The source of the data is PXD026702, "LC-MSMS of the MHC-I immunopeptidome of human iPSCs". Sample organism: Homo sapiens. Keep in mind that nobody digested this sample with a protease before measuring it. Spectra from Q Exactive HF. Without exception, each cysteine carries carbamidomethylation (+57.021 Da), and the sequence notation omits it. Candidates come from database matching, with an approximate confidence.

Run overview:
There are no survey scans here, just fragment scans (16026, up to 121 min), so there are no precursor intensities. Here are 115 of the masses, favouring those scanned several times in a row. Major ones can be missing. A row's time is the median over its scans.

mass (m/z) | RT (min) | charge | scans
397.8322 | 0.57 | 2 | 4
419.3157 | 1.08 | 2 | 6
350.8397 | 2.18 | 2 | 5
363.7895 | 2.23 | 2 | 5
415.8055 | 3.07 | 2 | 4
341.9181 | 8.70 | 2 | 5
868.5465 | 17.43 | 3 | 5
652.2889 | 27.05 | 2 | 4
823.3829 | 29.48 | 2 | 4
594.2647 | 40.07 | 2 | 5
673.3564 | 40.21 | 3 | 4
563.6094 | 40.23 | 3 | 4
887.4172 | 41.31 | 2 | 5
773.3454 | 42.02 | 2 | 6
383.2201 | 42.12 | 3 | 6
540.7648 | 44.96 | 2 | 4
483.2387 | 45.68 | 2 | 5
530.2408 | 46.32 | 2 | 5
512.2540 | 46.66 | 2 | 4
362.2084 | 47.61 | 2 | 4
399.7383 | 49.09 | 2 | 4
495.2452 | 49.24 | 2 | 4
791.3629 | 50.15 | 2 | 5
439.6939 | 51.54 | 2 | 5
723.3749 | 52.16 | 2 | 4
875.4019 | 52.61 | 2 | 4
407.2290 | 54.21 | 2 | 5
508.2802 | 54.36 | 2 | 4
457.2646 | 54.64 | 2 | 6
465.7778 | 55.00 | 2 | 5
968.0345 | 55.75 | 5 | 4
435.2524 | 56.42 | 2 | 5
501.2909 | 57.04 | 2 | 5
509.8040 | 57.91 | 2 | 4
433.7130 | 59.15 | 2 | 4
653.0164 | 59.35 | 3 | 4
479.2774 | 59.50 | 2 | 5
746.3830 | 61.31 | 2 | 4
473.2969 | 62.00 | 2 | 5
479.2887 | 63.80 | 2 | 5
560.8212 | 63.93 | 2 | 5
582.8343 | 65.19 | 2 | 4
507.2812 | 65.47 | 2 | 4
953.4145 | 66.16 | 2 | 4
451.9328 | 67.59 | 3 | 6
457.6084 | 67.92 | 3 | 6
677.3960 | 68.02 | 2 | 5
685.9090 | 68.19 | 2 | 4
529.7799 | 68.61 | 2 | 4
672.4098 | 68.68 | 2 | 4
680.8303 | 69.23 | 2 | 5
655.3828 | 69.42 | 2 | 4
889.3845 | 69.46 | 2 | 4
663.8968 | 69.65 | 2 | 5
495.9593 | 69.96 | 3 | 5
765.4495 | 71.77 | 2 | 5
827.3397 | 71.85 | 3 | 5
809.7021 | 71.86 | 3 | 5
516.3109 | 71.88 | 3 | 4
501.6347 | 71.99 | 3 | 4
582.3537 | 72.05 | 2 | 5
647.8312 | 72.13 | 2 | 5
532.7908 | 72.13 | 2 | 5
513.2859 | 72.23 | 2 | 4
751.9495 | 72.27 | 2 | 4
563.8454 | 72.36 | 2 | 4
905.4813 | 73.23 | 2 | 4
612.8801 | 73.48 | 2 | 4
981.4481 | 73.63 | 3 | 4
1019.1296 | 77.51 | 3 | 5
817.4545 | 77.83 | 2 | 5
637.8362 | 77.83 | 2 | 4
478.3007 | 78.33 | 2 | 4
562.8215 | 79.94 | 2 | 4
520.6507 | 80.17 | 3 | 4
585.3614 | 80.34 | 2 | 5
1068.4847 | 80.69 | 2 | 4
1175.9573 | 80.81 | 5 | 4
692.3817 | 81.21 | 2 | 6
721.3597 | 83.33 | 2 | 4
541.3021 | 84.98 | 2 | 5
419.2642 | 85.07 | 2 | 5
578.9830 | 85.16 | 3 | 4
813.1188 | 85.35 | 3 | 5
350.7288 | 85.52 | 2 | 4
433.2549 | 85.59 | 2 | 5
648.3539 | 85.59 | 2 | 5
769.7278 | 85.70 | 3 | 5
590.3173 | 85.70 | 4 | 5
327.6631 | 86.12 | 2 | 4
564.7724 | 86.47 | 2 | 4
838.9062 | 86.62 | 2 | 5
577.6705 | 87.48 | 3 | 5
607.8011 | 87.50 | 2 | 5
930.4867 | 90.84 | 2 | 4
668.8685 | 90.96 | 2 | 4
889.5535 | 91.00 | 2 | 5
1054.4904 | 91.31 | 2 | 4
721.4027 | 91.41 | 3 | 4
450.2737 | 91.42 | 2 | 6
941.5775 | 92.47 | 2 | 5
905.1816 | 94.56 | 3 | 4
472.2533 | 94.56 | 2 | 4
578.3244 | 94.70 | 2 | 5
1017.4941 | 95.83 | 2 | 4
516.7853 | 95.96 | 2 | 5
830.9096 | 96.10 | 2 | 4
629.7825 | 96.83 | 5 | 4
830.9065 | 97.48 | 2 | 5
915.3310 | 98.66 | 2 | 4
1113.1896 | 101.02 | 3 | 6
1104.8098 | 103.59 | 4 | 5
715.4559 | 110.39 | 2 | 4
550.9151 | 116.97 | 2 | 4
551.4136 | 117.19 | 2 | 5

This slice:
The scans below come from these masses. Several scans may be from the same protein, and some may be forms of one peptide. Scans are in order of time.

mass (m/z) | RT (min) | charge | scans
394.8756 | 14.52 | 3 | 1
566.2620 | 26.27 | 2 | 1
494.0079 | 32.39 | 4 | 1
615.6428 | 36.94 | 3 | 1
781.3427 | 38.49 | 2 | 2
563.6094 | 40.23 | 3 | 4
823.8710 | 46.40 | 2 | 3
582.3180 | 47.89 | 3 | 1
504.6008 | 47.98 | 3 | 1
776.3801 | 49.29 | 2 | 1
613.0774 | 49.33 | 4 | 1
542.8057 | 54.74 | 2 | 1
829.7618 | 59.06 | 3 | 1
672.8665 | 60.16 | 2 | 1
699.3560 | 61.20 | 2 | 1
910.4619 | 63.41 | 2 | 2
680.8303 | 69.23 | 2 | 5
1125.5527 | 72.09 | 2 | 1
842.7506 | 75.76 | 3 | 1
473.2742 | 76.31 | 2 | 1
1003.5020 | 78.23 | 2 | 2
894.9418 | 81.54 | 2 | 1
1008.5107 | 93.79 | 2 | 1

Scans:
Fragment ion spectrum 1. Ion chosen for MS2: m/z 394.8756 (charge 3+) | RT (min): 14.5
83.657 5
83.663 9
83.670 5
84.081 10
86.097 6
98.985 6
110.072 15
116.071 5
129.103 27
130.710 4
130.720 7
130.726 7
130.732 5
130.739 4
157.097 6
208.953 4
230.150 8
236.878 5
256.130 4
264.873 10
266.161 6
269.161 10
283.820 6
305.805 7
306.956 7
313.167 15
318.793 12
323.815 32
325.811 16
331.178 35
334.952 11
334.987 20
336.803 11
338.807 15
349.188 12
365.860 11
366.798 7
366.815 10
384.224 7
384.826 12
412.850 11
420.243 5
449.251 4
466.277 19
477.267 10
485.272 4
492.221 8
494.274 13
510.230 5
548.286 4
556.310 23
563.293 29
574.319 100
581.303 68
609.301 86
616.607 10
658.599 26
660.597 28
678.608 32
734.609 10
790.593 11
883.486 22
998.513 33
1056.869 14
Annotation:
  84.081 immonium K-NH3
  110.072 immonium H
  256.130 internal PGT
  266.161 b2
  349.188 y10(3+)
  384.224 internal PGTK
  420.243 y4
  466.277 a4
  477.267 y5
  485.272 internal PGTKT
  494.274 b4
  556.310 y6-H2O
  574.319 y6
  581.303 a5
  609.301 b5
Suggested sequence: HKEVDPGTKTA
Certainty: 0.98
Other candidates: none found
Protein: LIM domain-containing protein 2 (LIMD2, Q9BT23)

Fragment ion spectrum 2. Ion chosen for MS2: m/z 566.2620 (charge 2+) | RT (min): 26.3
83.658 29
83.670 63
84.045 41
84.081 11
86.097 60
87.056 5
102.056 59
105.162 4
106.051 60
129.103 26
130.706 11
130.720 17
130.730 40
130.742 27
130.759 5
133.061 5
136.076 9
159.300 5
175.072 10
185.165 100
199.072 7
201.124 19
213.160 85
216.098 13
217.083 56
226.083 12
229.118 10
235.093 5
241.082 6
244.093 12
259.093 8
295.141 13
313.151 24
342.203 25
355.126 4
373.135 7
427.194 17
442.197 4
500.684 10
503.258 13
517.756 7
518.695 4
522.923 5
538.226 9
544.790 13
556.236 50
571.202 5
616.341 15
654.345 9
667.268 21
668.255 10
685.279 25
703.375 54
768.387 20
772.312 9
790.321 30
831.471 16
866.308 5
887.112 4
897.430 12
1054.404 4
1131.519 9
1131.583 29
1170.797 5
Annotation:
  84.045 immonium E-H2O
  86.097 immonium L/I
  87.056 immonium N
  102.056 immonium E
  106.051 y1
  185.165 a2
  213.160 b2
  217.083 y2-H2O
  235.093 y2
  295.141 internal PSQ-H2O
  313.151 internal PSQ
  342.203 b3
  355.126 internal NEE-H2O
  373.135 internal NEE
  427.194 internal PSQN
  442.197 internal EPSQ
  556.236 internal PSQNE
  654.345 b6
  685.279 internal PSQNEE
  768.387 b7
  772.312 y7-H2O
  790.321 y7
  897.430 b8
  1131.519 precursor
Suggested sequence: IVEPSQNEES
Certainty: 0.95
Other candidates: none found
Protein: Zinc finger HIT domain-containing protein 3 (ZNHIT3, Q15649)

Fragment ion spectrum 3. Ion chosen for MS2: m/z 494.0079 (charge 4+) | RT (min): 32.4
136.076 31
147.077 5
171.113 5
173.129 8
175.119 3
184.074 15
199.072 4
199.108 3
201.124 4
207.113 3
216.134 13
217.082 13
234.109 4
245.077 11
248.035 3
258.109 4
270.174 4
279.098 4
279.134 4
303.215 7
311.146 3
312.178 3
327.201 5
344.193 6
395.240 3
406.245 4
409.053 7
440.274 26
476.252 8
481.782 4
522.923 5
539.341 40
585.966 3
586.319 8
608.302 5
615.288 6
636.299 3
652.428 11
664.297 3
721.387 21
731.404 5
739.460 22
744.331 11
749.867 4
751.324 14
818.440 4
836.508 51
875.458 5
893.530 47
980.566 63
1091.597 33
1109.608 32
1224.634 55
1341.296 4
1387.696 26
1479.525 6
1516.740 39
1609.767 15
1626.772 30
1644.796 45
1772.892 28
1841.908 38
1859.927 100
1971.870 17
Annotation:
  136.076 immonium Y
  173.129 a2
  199.072 internal ES-H2O
  201.124 b2
  216.134 internal SK
  217.082 internal ES
  245.077 internal DE
  258.109 internal QE
  270.174 y4(2+)
  279.098 internal YD
  303.215 y2
  344.193 internal SKQ
  440.274 y3
  481.782 y9-H2O(2+)
  539.341 y4
  586.319 b5
  652.428 y5
  739.460 y6
  749.867 y13-H2O(2+)
  836.508 y7
  893.530 y8
  980.566 y9
  1091.597 y10-H2O
  1109.608 y10
  1224.634 y11
  1387.696 y12
  1516.740 y13
  1644.796 y14
  1772.892 y15
  1841.908 y16-H2O
  1859.927 y16
Suggested sequence: ISKQEYDESGPSIVHRK
Certainty: 0.99
Other candidates: none found
Protein: Actin, cytoplasmic 2 (ACTG1, P63261) (or a close relative)

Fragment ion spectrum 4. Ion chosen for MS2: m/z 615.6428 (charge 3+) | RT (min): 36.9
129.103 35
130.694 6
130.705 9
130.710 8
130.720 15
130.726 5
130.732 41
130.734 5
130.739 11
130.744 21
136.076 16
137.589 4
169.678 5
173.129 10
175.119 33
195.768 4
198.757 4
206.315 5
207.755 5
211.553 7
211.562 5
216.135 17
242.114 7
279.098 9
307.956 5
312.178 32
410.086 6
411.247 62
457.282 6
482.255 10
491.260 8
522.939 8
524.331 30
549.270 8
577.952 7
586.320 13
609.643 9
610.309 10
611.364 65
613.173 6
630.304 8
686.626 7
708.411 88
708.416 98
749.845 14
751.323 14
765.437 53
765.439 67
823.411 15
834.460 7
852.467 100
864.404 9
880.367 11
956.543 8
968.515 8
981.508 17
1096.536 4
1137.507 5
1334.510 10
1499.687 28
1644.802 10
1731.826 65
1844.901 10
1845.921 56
Against scan 3, the neutral mass is about 128.10 Da lighter. The peaks in common include scan 3's b5. Moved by the same mass: that scan's y2 to 175.119 (y1 here), y3 to 312.178 (y2 here), y4 to 411.247 (y3 here), y5 to 524.331 (y4 here), y6 to 611.364 (y5 here).
Annotation:
  136.076 immonium Y
  173.129 a2
  175.119 y1
  216.135 internal SK
  242.114 internal SGP
  279.098 internal YD
  312.178 y2
  411.247 y3
  457.282 b4
  482.255 y9-H2O(2+)
  491.260 y9(2+)
  524.331 y4
  549.270 internal KQEY
  577.952 y15(3+)
  586.320 b5
  609.643 precursor-H2O(3+)
  611.364 y5
  630.304 y11(2+)
  708.416 y6
  749.845 y13-H2O(2+)
  765.437 y7
  834.460 y8-H2O
  852.467 y8
  864.404 b7
  981.508 y9
  1096.536 y10
  1137.507 b10
  1499.687 y13-NH3
  1644.802 y14
  1731.826 y15
Suggested sequence: ISKQEYDESGPSIVHR
Certainty: 0.99
Other candidates: none found
Protein: Actin, cytoplasmic 2 (ACTG1, P63261) (or a close relative)

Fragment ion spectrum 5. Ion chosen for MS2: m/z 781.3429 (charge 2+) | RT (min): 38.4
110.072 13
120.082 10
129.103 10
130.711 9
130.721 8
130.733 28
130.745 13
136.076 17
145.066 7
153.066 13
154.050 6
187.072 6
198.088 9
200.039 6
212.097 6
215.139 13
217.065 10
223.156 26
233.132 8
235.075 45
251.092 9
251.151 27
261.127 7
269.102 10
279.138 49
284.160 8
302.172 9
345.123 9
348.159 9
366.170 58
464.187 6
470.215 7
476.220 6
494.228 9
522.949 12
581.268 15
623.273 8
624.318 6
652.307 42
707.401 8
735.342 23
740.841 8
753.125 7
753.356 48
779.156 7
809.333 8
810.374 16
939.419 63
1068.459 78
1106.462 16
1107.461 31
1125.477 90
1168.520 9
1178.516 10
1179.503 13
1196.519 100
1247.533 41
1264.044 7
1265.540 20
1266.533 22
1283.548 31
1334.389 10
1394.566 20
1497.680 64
Annotation:
  110.072 immonium H
  187.072 internal DA
  215.139 y2-CH4SO
  217.065 internal SM(+15.99)-H2O
  223.156 a2
  235.075 internal SM(+15.99)
  251.151 b2
  261.127 y2-H2O
  279.138 y2
  302.172 y3-CH4SO
  348.159 y3-H2O
  366.170 y3
  470.215 b9(2+)
  476.220 y5-H2O
  494.228 y5
  581.268 b5
  623.273 y6
  652.307 b6
  735.342 b7-H2O
  753.356 b7
  809.333 y8
  810.374 b8
  939.419 b9
  1068.459 b10
  1107.461 b11-H2O
  1125.477 b11
  1168.520 a12
  1178.516 b12-H2O
  1179.503 b12-NH3
  1196.519 b12
  1247.533 y13-CH4SO
  1265.540 b13-H2O
  1266.533 b13-NH3
  1283.548 b13
Suggested sequence: HISQDATGEEGASM(+15.99)L
Certainty: 0.99
Other candidates: none found
Protein: 60S ribosomal export protein NMD3 (NMD3, Q96D46)

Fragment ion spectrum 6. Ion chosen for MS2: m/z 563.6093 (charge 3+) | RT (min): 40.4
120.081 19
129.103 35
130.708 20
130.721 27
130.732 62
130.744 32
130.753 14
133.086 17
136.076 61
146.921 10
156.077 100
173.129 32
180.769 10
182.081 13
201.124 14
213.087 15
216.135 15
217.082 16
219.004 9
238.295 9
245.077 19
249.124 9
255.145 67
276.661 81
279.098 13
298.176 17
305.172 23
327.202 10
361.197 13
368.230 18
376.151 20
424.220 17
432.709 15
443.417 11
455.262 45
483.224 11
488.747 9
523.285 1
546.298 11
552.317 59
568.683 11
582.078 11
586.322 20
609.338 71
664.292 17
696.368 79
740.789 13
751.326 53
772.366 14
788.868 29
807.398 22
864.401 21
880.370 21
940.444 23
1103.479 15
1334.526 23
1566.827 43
Relative to scan 4, this peptide measures about 156.10 Da lighter. Shared peaks include scan 4's b5. Shifted by that mass: scan 4's y2 to 156.077 (y1 here), y3 to 255.145 (y2 here), y4 to 368.230 (y3 here), y5 to 455.262 (y4 here), y6 to 552.317 (y5 here).
Annotation:
  136.076 immonium Y
  156.077 y1
  173.129 a2
  201.124 b2
  216.135 internal SK
  217.082 internal ES
  245.077 internal DE
  255.145 y2
  276.661 y5(2+)
  279.098 internal YD
  298.176 internal PSI
  305.172 y6(2+)
  368.230 y3
  432.709 b7(2+)
  455.262 y4
  552.317 y5
  586.322 b5
  609.338 y6
  696.368 y7
  807.398 y8-H2O
  940.444 y9
Suggested sequence: ISKQEYDESGPSIVH
Certainty: 0.99
Other candidates: none found
Protein: Actin, cytoplasmic 2 (ACTG1, P63261) (or a close relative)

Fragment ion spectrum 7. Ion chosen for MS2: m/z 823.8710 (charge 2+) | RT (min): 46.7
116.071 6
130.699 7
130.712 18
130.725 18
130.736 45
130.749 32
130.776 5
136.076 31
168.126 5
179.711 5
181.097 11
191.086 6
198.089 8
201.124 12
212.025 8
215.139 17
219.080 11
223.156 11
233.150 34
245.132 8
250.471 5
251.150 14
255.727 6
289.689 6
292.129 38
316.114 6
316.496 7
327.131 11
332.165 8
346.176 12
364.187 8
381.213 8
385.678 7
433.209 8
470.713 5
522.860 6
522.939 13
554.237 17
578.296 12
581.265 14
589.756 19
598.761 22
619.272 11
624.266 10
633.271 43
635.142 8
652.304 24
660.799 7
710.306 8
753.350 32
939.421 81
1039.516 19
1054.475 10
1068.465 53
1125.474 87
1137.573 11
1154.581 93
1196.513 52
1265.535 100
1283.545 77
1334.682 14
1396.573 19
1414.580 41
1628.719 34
Compared with scan 5, the neutral mass is about 85.06 Da heavier. Recurring here: that scan's b5, b6, b7, b9, b10, b11, b12 and b13. Moved by the same mass: scan 5's y2 to 364.187 (y3 here).
Annotation:
  191.086 internal SM-CO
  201.124 internal IS
  215.139 y2-H2O
  219.080 internal SM
  223.156 a2
  233.150 y2
  245.132 internal ML
  251.150 b2
  316.114 internal GEE
  332.165 internal SML
  346.176 y3-H2O
  364.187 y3
  433.209 y4-H2O
  554.237 b11-H2O(2+)
  581.265 b5
  589.756 b12-H2O(2+)
  598.761 b12(2+)
  633.271 b13-H2O(2+)
  652.304 b6
  753.350 b7
  939.421 b9
  1068.465 b10
  1125.474 b11
  1196.513 b12
  1265.535 b13-H2O
  1283.545 b13
  1396.573 y14
  1414.580 b14
Suggested sequence: HISQDATGEEGASMLT
Certainty: 0.99
Other candidates: none found
Protein: 60S ribosomal export protein NMD3 (NMD3, Q96D46)

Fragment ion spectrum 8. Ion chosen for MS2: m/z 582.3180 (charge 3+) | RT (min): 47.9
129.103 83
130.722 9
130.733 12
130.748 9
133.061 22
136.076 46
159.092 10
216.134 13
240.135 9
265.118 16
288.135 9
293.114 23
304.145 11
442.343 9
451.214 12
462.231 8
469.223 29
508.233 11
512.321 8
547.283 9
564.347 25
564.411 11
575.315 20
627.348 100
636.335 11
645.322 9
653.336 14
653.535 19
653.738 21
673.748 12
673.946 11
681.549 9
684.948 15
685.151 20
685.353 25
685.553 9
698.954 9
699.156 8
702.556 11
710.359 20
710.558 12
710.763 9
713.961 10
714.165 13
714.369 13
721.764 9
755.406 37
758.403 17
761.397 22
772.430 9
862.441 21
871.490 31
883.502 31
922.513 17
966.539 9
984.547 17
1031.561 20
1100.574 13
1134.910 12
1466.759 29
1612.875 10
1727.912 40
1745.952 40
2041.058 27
Annotation:
  133.061 y1
  159.092 immonium W
  462.231 y4
  512.321 b4
  575.315 y5
  627.348 b5
  755.406 b6
  761.397 y6
  862.441 y7
  883.502 b7
  966.539 b8-H2O
  984.547 b8
  1612.875 b13
Suggested sequence: IRELDQKTWLNSKN
Certainty: 0.99
Other candidates: none found
Protein: Protein CEBPZOS (CEBPZOS, A8MTT3)

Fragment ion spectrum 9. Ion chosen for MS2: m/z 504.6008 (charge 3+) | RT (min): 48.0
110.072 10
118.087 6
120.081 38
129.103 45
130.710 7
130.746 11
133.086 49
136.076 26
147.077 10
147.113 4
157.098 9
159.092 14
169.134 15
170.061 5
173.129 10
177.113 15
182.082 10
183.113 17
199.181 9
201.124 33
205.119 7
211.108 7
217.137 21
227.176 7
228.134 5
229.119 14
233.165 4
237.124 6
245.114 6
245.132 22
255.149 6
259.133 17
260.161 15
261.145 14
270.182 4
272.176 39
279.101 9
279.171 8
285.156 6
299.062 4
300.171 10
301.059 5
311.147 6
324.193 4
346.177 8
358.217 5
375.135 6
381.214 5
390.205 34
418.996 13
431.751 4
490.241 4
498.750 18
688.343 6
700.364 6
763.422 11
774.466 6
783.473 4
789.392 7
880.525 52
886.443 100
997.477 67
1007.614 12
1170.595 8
Annotation:
  110.072 immonium H
  120.081 immonium F
  129.103 y1-H2O
  147.113 y1
  201.124 a2
  211.108 b2-H2O
  229.119 b2
  270.182 internal VLG
  285.156 internal GVQ
  324.193 b3-H2O
  381.214 b4-H2O
  498.750 y9-H2O(2+)
  688.343 y6
  789.392 y7
  886.443 y8
  997.477 y9-NH3
  1170.595 y11
Suggested sequence: EVLGVQPTAHEGFK
Certainty: 0.90
Other candidates: none found
Protein: UDP-GlcNAc:betaGal beta-1,3-N-acetylglucosaminyltransferase 7 (B3GNT7, Q8NFL0)

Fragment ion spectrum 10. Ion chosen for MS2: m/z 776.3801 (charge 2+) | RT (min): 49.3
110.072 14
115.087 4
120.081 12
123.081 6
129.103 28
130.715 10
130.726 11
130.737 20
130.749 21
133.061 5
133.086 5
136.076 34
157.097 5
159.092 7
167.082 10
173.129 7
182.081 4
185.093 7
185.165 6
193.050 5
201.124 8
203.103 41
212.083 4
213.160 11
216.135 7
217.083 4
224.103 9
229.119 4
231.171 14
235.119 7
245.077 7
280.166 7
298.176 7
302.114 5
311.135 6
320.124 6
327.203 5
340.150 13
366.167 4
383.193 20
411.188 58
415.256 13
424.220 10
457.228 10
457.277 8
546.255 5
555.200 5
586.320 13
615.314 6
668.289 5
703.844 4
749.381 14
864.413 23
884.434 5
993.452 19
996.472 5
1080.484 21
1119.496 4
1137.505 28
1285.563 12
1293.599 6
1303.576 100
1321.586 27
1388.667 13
Relative to scan 6, the neutral mass is about 137.06 Da lighter. Recurring here: that scan's b2 and b5. Moved by the same mass: scan 6's y3 to 231.171 (y2 here), y5 to 415.256 (y4 here).
Annotation:
  136.076 immonium Y
  157.097 internal PS-CO
  167.082 internal PS-H2O
  173.129 a2
  185.093 internal PS
  201.124 b2
  213.160 y2-H2O
  216.135 internal SK
  217.083 internal ES
  231.171 y2
  245.077 internal DE
  280.166 internal PSI-H2O
  298.176 internal PSI
  415.256 y4
  457.277 b4
  586.320 b5
  749.381 b6
  864.413 b7
  993.452 b8
  1080.484 b9
  1119.496 b10-H2O
  1137.505 b10
  1293.599 a12
  1303.576 b12-H2O
  1321.586 b12
Suggested sequence: ISKQEYDESGPSIV
Certainty: 0.99
Other candidates: none found
Protein: Actin, cytoplasmic 2 (ACTG1, P63261) (or a close relative)

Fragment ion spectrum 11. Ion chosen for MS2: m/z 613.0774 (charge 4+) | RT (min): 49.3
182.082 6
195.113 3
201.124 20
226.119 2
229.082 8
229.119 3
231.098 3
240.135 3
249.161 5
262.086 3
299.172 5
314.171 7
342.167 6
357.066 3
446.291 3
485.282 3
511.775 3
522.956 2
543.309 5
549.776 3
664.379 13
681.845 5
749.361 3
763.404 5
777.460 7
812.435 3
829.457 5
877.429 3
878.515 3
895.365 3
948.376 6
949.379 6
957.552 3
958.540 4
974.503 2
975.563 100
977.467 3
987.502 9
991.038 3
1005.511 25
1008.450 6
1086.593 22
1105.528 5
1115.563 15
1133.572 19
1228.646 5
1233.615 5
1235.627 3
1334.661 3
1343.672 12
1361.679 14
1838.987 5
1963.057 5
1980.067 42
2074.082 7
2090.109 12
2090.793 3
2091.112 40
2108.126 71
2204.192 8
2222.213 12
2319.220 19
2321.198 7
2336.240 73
Annotation:
  201.124 internal DI-CO
  226.119 internal QP
  229.082 b2
  229.119 internal DI
  231.098 internal TE
  314.171 a3
  342.167 b3
  543.309 y9-H2O(2+)
  664.379 y5
  777.460 y6
  878.515 y7
  957.552 y8-H2O
  958.540 y8-NH3
  975.563 y8
  1086.593 y9-NH3
  1963.057 y16-NH3
  1980.067 y16
  2090.109 y17-H2O
  2091.112 y17-NH3
  2108.126 y17
  2204.192 y18-NH3
  2319.220 y19-NH3
  2336.240 y19
Suggested sequence: (+42.01)-ADIQTERAYQKQPTIFQNKK
Certainty: 0.90
Other candidates: none found
Protein: Small ribosomal subunit protein uS17 (RPS11, P62280)

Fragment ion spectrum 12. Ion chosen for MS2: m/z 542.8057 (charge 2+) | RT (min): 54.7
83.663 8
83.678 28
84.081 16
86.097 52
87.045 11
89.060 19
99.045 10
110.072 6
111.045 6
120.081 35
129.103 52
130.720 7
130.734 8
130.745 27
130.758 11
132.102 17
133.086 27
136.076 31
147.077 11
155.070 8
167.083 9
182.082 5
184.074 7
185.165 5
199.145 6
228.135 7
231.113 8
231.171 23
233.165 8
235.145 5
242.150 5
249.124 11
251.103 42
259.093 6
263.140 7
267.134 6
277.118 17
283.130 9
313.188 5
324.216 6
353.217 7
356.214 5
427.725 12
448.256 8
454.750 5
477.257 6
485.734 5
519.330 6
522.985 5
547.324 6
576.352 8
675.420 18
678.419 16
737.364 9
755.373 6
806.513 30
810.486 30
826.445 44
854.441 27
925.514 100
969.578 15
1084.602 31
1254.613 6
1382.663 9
Annotation:
  84.081 immonium K-NH3
  86.097 immonium L/I
  132.102 y1
  136.076 immonium Y
  231.171 y2
  251.103 a2
  427.725 b7(2+)
  448.256 internal GKYV
  477.257 b8(2+)
  678.419 y6
  737.364 b6-H2O
  755.373 b6
  806.513 y7
  826.445 a7
  854.441 b7
  969.578 y8
  1084.602 precursor
Suggested sequence: DYKGKYVVL
Certainty: 0.99
Other candidates: none found
Protein: Peroxiredoxin-2 (PRDX2, P32119)

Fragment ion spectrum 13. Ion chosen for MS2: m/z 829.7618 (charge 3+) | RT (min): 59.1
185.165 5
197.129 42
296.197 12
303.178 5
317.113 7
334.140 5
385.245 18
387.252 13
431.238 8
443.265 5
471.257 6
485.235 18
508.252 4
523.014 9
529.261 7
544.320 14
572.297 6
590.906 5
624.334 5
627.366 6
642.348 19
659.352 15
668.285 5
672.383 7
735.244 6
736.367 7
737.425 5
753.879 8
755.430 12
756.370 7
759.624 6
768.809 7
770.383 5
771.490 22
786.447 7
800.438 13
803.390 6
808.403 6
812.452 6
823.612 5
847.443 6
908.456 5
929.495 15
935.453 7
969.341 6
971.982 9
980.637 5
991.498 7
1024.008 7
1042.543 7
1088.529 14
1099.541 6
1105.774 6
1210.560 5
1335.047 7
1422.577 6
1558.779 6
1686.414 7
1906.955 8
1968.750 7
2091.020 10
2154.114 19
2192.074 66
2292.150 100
Annotation:
  197.129 b2
  296.197 b3
  303.178 y2
  431.238 y3
  443.265 b4
  544.320 y4
  672.383 y5
  770.383 y12-H2O(2+)
  800.438 y6
  908.456 b15(2+)
  2192.074 y17
Suggested sequence: PVVFETEKLQMEQQQQLQQR
Certainty: 0.90
Other candidates: none found
Protein: Mitochondrial import receptor subunit TOM22 homolog (TOMM22, Q9NS69)

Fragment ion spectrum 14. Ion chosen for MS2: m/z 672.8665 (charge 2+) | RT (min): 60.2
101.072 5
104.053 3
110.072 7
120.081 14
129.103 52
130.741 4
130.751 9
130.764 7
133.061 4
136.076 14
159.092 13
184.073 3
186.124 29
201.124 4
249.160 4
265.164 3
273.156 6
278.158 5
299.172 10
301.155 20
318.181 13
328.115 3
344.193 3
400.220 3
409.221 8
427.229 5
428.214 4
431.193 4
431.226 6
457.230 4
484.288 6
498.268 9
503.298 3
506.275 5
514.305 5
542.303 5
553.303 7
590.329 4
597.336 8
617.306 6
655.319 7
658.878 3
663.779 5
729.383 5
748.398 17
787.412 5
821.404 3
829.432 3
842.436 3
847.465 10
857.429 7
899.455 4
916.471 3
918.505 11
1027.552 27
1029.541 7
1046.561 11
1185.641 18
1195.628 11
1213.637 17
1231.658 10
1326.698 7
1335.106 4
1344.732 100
Annotation:
  101.072 immonium Q
  159.092 immonium W
  273.156 internal SGK
  299.172 b3
  318.181 y2
  344.193 internal ASGK
  409.221 b4-H2O
  427.229 b4
  498.268 b5
  503.298 y4
  590.329 y5
  597.336 b6
  748.398 y7
  842.436 b9
  847.465 y8
  899.455 b10
  918.505 y9
  1027.552 b11
  1029.541 y10-NH3
  1046.561 y10
  1185.641 a12
  1195.628 b12-H2O
  1213.637 b12
  1344.732 precursor
Suggested sequence: (+42.01)-AGKQAVSASGKWL
Certainty: 0.99
Other candidates: none found
Protein: Cytochrome b-c1 complex subunit 7 (UQCRB, P14927)

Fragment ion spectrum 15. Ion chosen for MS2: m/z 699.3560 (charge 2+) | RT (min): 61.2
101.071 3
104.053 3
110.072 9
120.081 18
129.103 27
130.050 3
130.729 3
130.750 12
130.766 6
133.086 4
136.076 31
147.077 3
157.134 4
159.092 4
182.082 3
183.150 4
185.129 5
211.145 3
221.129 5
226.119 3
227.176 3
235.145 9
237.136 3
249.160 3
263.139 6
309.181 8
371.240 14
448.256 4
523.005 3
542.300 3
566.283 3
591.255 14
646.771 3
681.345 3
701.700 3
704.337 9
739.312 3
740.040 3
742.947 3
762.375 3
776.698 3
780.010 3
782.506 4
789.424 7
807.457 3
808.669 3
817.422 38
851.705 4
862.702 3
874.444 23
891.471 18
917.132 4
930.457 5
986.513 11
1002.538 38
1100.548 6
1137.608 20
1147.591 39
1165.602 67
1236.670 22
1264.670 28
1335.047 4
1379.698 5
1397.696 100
Annotation:
  120.081 immonium F
  136.076 immonium Y
  227.176 internal IL
  235.145 internal YV-CO
  263.139 internal YV
  448.256 internal GKYV
  591.255 b5
  704.337 b6
  789.424 a7
  807.457 y7
  817.422 b7
  874.444 b8
  1002.538 b9
  1137.608 a10
  1147.591 b10-H2O
  1165.602 b10
  1236.670 a11
  1264.670 b11
Suggested sequence: FRDGDILGKYVD
Certainty: 0.99
Other candidates: none found
Protein: 10 kDa heat shock protein, mitochondrial (HSPE1, P61604)

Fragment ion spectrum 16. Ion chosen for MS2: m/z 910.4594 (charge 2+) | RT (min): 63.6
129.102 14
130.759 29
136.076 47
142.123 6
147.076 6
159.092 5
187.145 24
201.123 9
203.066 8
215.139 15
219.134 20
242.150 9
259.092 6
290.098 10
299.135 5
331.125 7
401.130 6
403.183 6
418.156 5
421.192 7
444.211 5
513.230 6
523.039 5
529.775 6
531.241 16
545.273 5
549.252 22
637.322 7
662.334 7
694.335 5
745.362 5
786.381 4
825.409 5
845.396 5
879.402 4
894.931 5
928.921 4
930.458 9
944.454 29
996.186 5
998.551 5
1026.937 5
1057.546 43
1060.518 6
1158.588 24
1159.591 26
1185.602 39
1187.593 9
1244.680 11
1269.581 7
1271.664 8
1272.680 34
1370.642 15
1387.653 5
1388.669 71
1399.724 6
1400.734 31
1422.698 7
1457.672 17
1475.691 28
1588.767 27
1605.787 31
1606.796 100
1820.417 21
Annotation:
  187.145 a2
  201.123 y2-H2O
  215.139 b2
  219.134 y2
  290.098 internal SDS
  299.135 internal PSN
  331.125 internal QSD
  403.183 y4-H2O
  418.156 internal QSDS
  421.192 y4
  444.211 internal IQSD
  531.241 y5-H2O
  549.252 y5
  662.334 y6
  845.396 y15-NH3(2+)
  1158.588 b10
  1159.591 b10 M+1
  1271.664 b11
  1399.724 b12
  1588.767 y14-NH3
  1605.787 y14
Suggested sequence: LTPSNFNREVIQSDSL
Certainty: 0.90
Other candidates: none found
Protein: Protein disulfide-isomerase A6 (PDIA6, Q15084)

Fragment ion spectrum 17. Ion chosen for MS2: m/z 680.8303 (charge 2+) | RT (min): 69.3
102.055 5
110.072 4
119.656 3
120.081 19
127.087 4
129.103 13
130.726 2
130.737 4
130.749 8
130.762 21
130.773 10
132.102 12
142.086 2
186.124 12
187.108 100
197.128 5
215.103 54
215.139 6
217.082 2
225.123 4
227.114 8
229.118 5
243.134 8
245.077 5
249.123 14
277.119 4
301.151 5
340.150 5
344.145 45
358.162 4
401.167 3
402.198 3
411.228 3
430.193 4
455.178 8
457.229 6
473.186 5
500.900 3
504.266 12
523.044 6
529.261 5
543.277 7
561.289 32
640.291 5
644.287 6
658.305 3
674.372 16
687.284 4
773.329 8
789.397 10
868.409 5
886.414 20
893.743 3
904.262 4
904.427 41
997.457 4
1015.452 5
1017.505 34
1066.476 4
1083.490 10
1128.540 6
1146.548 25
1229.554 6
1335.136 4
Annotation:
  102.055 immonium E
  132.102 y1
  186.124 internal GK
  187.108 a2
  215.103 b2
  217.082 internal DE-CO
  229.118 internal VE
  243.134 y2-H2O
  245.077 internal DE
  301.151 internal GKD
  344.145 b3
  358.162 y3-H2O
  401.167 internal DDLG
  430.193 internal GKDE
  457.229 b4
  473.186 internal ELDD
  504.266 y4
  543.277 y5-H2O
  561.289 y5
  674.372 y6
  687.284 b6
  789.397 y7
  886.414 y8-H2O
  904.427 y8
  1017.505 y9
  1083.490 b10-NH3
  1128.540 y10-H2O
  1146.548 y10
  1229.554 b11
Suggested sequence: DVELDDLGKDEL
Certainty: 0.99
Other candidates: none found
Protein: Protein disulfide-isomerase A6 (PDIA6, Q15084)

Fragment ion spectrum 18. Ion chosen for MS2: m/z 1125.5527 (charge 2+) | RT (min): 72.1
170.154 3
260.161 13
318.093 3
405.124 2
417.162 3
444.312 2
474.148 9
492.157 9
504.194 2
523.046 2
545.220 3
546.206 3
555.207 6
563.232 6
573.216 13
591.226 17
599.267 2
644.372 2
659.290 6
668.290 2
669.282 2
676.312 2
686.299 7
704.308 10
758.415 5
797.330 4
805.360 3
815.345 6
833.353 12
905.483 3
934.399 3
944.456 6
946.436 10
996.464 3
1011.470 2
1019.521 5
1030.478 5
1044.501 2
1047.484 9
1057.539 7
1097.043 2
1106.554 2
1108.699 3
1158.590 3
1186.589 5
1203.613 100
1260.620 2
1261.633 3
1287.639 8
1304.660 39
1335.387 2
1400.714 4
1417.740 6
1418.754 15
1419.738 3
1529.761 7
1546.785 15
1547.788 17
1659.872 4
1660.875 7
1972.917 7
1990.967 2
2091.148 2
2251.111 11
Annotation:
  260.161 y2
  318.093 internal SDD
  405.124 internal SSDD
  417.162 internal SDDV
  474.148 b5-H2O
  492.157 b5
  563.232 a6
  573.216 b6-H2O
  591.226 b6
  644.372 y5
  676.312 a7
  686.299 b7-H2O
  704.308 b7
  758.415 y6
  805.360 a8
  815.345 b8-H2O
  833.353 b8
  905.483 y7
  946.436 b9
  1019.521 y8
  1047.484 b10
  1106.554 y9
  1186.589 y10-NH3
  1203.613 y10
  1287.639 y11-NH3
  1304.660 y11
  1400.714 y12-NH3
  1417.740 y12
  1529.761 y13-NH3
  1546.785 y13
  1547.788 y13 M+1
  1659.872 y14
  1660.875 y14 M+1
  1972.917 b18-H2O
Suggested sequence: SSSDDVIELTPSNFNREVIQ
Certainty: 0.99
Other candidates: none found
Protein: Protein disulfide-isomerase A6 (PDIA6, Q15084)

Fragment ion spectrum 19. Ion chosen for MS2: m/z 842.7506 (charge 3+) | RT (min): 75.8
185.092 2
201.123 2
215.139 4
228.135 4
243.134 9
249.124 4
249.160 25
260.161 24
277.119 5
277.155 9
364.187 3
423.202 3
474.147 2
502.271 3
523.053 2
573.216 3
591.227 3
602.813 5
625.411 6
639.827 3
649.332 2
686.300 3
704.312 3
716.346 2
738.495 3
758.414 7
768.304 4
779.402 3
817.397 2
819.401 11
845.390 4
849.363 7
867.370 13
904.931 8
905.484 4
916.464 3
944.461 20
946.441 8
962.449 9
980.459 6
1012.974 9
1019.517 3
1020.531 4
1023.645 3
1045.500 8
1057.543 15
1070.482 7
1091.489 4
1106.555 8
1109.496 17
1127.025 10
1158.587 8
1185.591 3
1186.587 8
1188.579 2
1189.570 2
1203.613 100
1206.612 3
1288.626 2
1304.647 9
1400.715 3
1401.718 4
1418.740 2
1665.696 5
Relative to scan 18, the neutral mass is about 276.14 Da heavier. Recurring here: scan 18's y2, y6, y7, y8, y9, y10 and y11. Shifted by that mass: scan 18's b5 to 768.304 (b7 here), b6 to 867.370 (b8 here), b7 to 980.459 (b9 here), b8 to 1109.496 (b10 here).
Annotation:
  185.092 internal PS
  215.139 internal LT
  243.134 y2-NH3
  249.160 a2
  260.161 y2
  277.155 b2
  364.187 b3
  716.346 internal PSNFNR
  758.414 y6
  768.304 b7
  849.363 b8-H2O
  867.370 b8
  905.484 y7
  962.449 b9-H2O
  980.459 b9
  1019.517 y8
  1091.489 b10-H2O
  1106.555 y9
  1109.496 b10
  1185.591 y10-H2O
  1186.587 y10-NH3
  1203.613 y10
  1304.647 y11
  1400.715 y12-NH3
  1401.718 y12-NH3 M+1
Suggested sequence: LYSSSDDVIELTPSNFNREVIQ
Certainty: 0.99
Other candidates: none found
Protein: Protein disulfide-isomerase A6 (PDIA6, Q15084)

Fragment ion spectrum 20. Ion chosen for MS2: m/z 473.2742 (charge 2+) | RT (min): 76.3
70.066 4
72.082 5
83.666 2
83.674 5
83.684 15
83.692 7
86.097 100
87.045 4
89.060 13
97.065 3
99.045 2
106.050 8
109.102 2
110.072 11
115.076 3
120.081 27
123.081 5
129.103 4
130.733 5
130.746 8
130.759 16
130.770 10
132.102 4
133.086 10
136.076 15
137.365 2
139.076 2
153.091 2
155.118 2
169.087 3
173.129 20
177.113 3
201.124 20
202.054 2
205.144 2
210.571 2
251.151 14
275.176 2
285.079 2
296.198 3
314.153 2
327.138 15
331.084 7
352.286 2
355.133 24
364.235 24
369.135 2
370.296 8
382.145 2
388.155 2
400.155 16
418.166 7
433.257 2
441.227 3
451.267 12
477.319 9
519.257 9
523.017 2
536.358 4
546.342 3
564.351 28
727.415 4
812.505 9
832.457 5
Annotation:
  86.097 immonium L/I
  106.050 y1
  110.072 immonium H
  136.076 immonium Y
  173.129 a2
  201.124 b2
  296.198 b3-H2O
  364.235 internal LLH
  451.267 internal SLLH
  477.319 internal LLHL
  519.257 y4
  536.358 a5
  546.342 b5-H2O
  564.351 b5
  727.415 y6-H2O
  832.457 y7
Suggested sequence: LSLLHLYS
Certainty: 0.85
Other candidates: other (prob. 0.15)
Protein: Signal transducer CD24 (CD24, P25063)

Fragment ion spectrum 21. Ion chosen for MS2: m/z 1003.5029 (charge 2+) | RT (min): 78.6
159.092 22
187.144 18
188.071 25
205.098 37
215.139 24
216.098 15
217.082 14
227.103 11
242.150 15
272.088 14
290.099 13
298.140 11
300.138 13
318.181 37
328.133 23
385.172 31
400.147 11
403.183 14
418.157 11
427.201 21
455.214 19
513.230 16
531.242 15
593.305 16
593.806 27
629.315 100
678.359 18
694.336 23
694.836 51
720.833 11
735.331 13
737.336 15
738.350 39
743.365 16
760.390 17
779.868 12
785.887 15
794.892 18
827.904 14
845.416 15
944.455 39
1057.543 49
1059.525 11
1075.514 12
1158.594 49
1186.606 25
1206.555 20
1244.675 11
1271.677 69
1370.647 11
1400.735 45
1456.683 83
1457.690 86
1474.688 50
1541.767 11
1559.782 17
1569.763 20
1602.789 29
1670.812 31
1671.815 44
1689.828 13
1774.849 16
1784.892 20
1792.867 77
Relative to scan 16, this peptide measures about 186.09 Da heavier. Shared peaks include that scan's b2, b10 and b11. Shifted by that mass: scan 16's y5 to 735.331 (y6 here).
Annotation:
  159.092 immonium W
  187.144 a2
  205.098 y1
  215.139 b2
  272.088 internal SDS-H2O
  290.099 internal SDS
  318.181 y2
  403.183 internal SDSL
  418.157 internal QSDS
  735.331 y6
  1059.525 b9
  1158.594 b10
  1271.677 b11
  1670.812 b15-H2O
  1671.815 b15-NH3
  1774.849 y15-NH3
  1784.892 b16-NH3
Suggested sequence: LTPSNFNREVIQSDSLW
Certainty: 0.90
Other candidates: none found
Protein: Protein disulfide-isomerase A6 (PDIA6, Q15084)

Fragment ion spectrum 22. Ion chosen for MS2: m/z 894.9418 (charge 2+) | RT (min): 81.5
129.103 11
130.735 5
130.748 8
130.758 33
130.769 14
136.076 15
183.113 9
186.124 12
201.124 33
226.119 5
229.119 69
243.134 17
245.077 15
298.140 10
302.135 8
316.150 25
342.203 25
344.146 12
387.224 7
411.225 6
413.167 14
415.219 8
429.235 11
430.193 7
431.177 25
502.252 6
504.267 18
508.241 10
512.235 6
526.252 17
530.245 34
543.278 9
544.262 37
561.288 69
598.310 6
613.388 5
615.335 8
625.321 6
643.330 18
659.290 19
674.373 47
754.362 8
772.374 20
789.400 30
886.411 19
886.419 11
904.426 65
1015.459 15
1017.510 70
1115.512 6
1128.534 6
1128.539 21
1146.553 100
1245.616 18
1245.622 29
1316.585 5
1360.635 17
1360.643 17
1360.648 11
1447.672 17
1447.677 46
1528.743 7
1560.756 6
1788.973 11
Compared with scan 17, the neutral mass is about 428.22 Da heavier. Shared peaks include that scan's y4, y5, y6, y7, y8, y9 and y10. Moved by the same mass: that scan's b2 to 643.330 (b6 here), b3 to 772.374 (b7 here), b6 to 1115.512 (b10 here).
Annotation:
  186.124 internal GK
  201.124 a2
  229.119 b2
  243.134 y2-H2O
  245.077 internal DE
  298.140 internal DLS-H2O
  302.135 internal SDV
  316.150 internal DLS
  342.203 b3
  344.146 internal DVE
  411.225 b4-H2O
  415.219 internal LSDV
  429.235 b4
  430.193 internal GKDE
  431.177 internal DLSD
  504.267 y4
  526.252 b5-H2O
  543.278 y5-H2O
  544.262 b5
  561.288 y5
  615.335 a6
  625.321 b6-H2O
  643.330 b6
  674.373 y6
  754.362 b7-H2O
  772.374 b7
  789.400 y7
  886.411 y8-H2O
  904.426 y8
  1017.510 y9
  1115.512 b10
  1128.539 y10-H2O
  1146.553 y10
  1245.622 y11
  1360.648 y12
  1447.677 y13
  1528.743 b14
  1560.756 y14
Suggested sequence: IDLSDVELDDLGKDEL
Certainty: 0.99
Other candidates: none found
Protein: Protein disulfide-isomerase A6 (PDIA6, Q15084)

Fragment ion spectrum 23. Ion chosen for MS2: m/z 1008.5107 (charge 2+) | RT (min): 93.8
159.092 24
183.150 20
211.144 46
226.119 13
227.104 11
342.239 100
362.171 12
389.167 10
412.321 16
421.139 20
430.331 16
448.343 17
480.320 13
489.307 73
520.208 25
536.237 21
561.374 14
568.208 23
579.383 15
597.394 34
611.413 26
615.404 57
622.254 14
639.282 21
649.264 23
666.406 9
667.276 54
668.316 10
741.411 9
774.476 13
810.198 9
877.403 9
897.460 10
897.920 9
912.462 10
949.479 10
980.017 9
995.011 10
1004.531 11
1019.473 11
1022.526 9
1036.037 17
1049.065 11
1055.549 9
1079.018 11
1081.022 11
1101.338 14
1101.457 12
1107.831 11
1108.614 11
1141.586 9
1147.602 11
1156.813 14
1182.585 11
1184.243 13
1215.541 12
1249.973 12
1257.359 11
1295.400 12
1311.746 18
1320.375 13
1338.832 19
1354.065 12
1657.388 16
Annotation: no assignments
Suggested sequence: no confident match

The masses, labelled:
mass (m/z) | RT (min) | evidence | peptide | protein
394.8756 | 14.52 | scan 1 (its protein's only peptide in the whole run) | HKEVDPGTKTA | LIMD2 (rests on one peptide)
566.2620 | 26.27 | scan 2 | IVEPSQNEES | ZNHIT3
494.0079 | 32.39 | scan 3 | ISKQEYDESGPSIVHRK | ACTG1 (or a close relative)
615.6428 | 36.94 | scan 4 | ISKQEYDESGPSIVHR | ACTG1 (or a close relative)
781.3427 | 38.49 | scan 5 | HISQDATGEEGASM(+15.99)L | NMD3
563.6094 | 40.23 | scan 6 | ISKQEYDESGPSIVH | ACTG1 (or a close relative)
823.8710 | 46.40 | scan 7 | HISQDATGEEGASMLT | NMD3
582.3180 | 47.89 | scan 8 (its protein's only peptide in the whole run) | IRELDQKTWLNSKN | CEBPZOS (rests on one peptide)
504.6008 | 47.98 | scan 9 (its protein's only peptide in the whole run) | EVLGVQPTAHEGFK | B3GNT7 (rests on one peptide)
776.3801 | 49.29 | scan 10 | ISKQEYDESGPSIV | ACTG1 (or a close relative)
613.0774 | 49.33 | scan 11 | (+42.01)-ADIQTERAYQKQPTIFQNKK | RPS11
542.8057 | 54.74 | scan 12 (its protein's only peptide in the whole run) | DYKGKYVVL | PRDX2 (rests on one peptide)
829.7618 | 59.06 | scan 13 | PVVFETEKLQMEQQQQLQQR | TOMM22
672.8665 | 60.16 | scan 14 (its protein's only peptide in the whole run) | (+42.01)-AGKQAVSASGKWL | UQCRB (rests on one peptide)
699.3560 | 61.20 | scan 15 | FRDGDILGKYVD | HSPE1
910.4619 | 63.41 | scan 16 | LTPSNFNREVIQSDSL | PDIA6
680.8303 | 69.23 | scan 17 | DVELDDLGKDEL | PDIA6
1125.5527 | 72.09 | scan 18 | SSSDDVIELTPSNFNREVIQ | PDIA6
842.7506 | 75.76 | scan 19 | LYSSSDDVIELTPSNFNREVIQ | PDIA6
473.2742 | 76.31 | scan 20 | LSLLHLYS | CD24
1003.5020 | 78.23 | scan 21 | LTPSNFNREVIQSDSLW | PDIA6
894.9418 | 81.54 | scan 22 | IDLSDVELDDLGKDEL | PDIA6
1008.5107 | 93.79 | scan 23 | not assigned | -

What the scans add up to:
- Scans 3, 4, 6 and 10: 4 peptides of Actin, cytoplasmic 2 (ACTG1, P63261). These scans cover residues 357-373 of its 375 residues. Each could also come from a close relative.
- Scans 5 and 7: 2 peptides of 60S ribosomal export protein NMD3 (NMD3, Q96D46). These scans cover residues 488-503 of its 503 residues.
- Scans 16, 17, 18, 19, 21 and 22: 6 peptides of Protein disulfide-isomerase A6 (PDIA6, Q15084). These scans cover residues 20-46 and 425-440 of its 440 residues.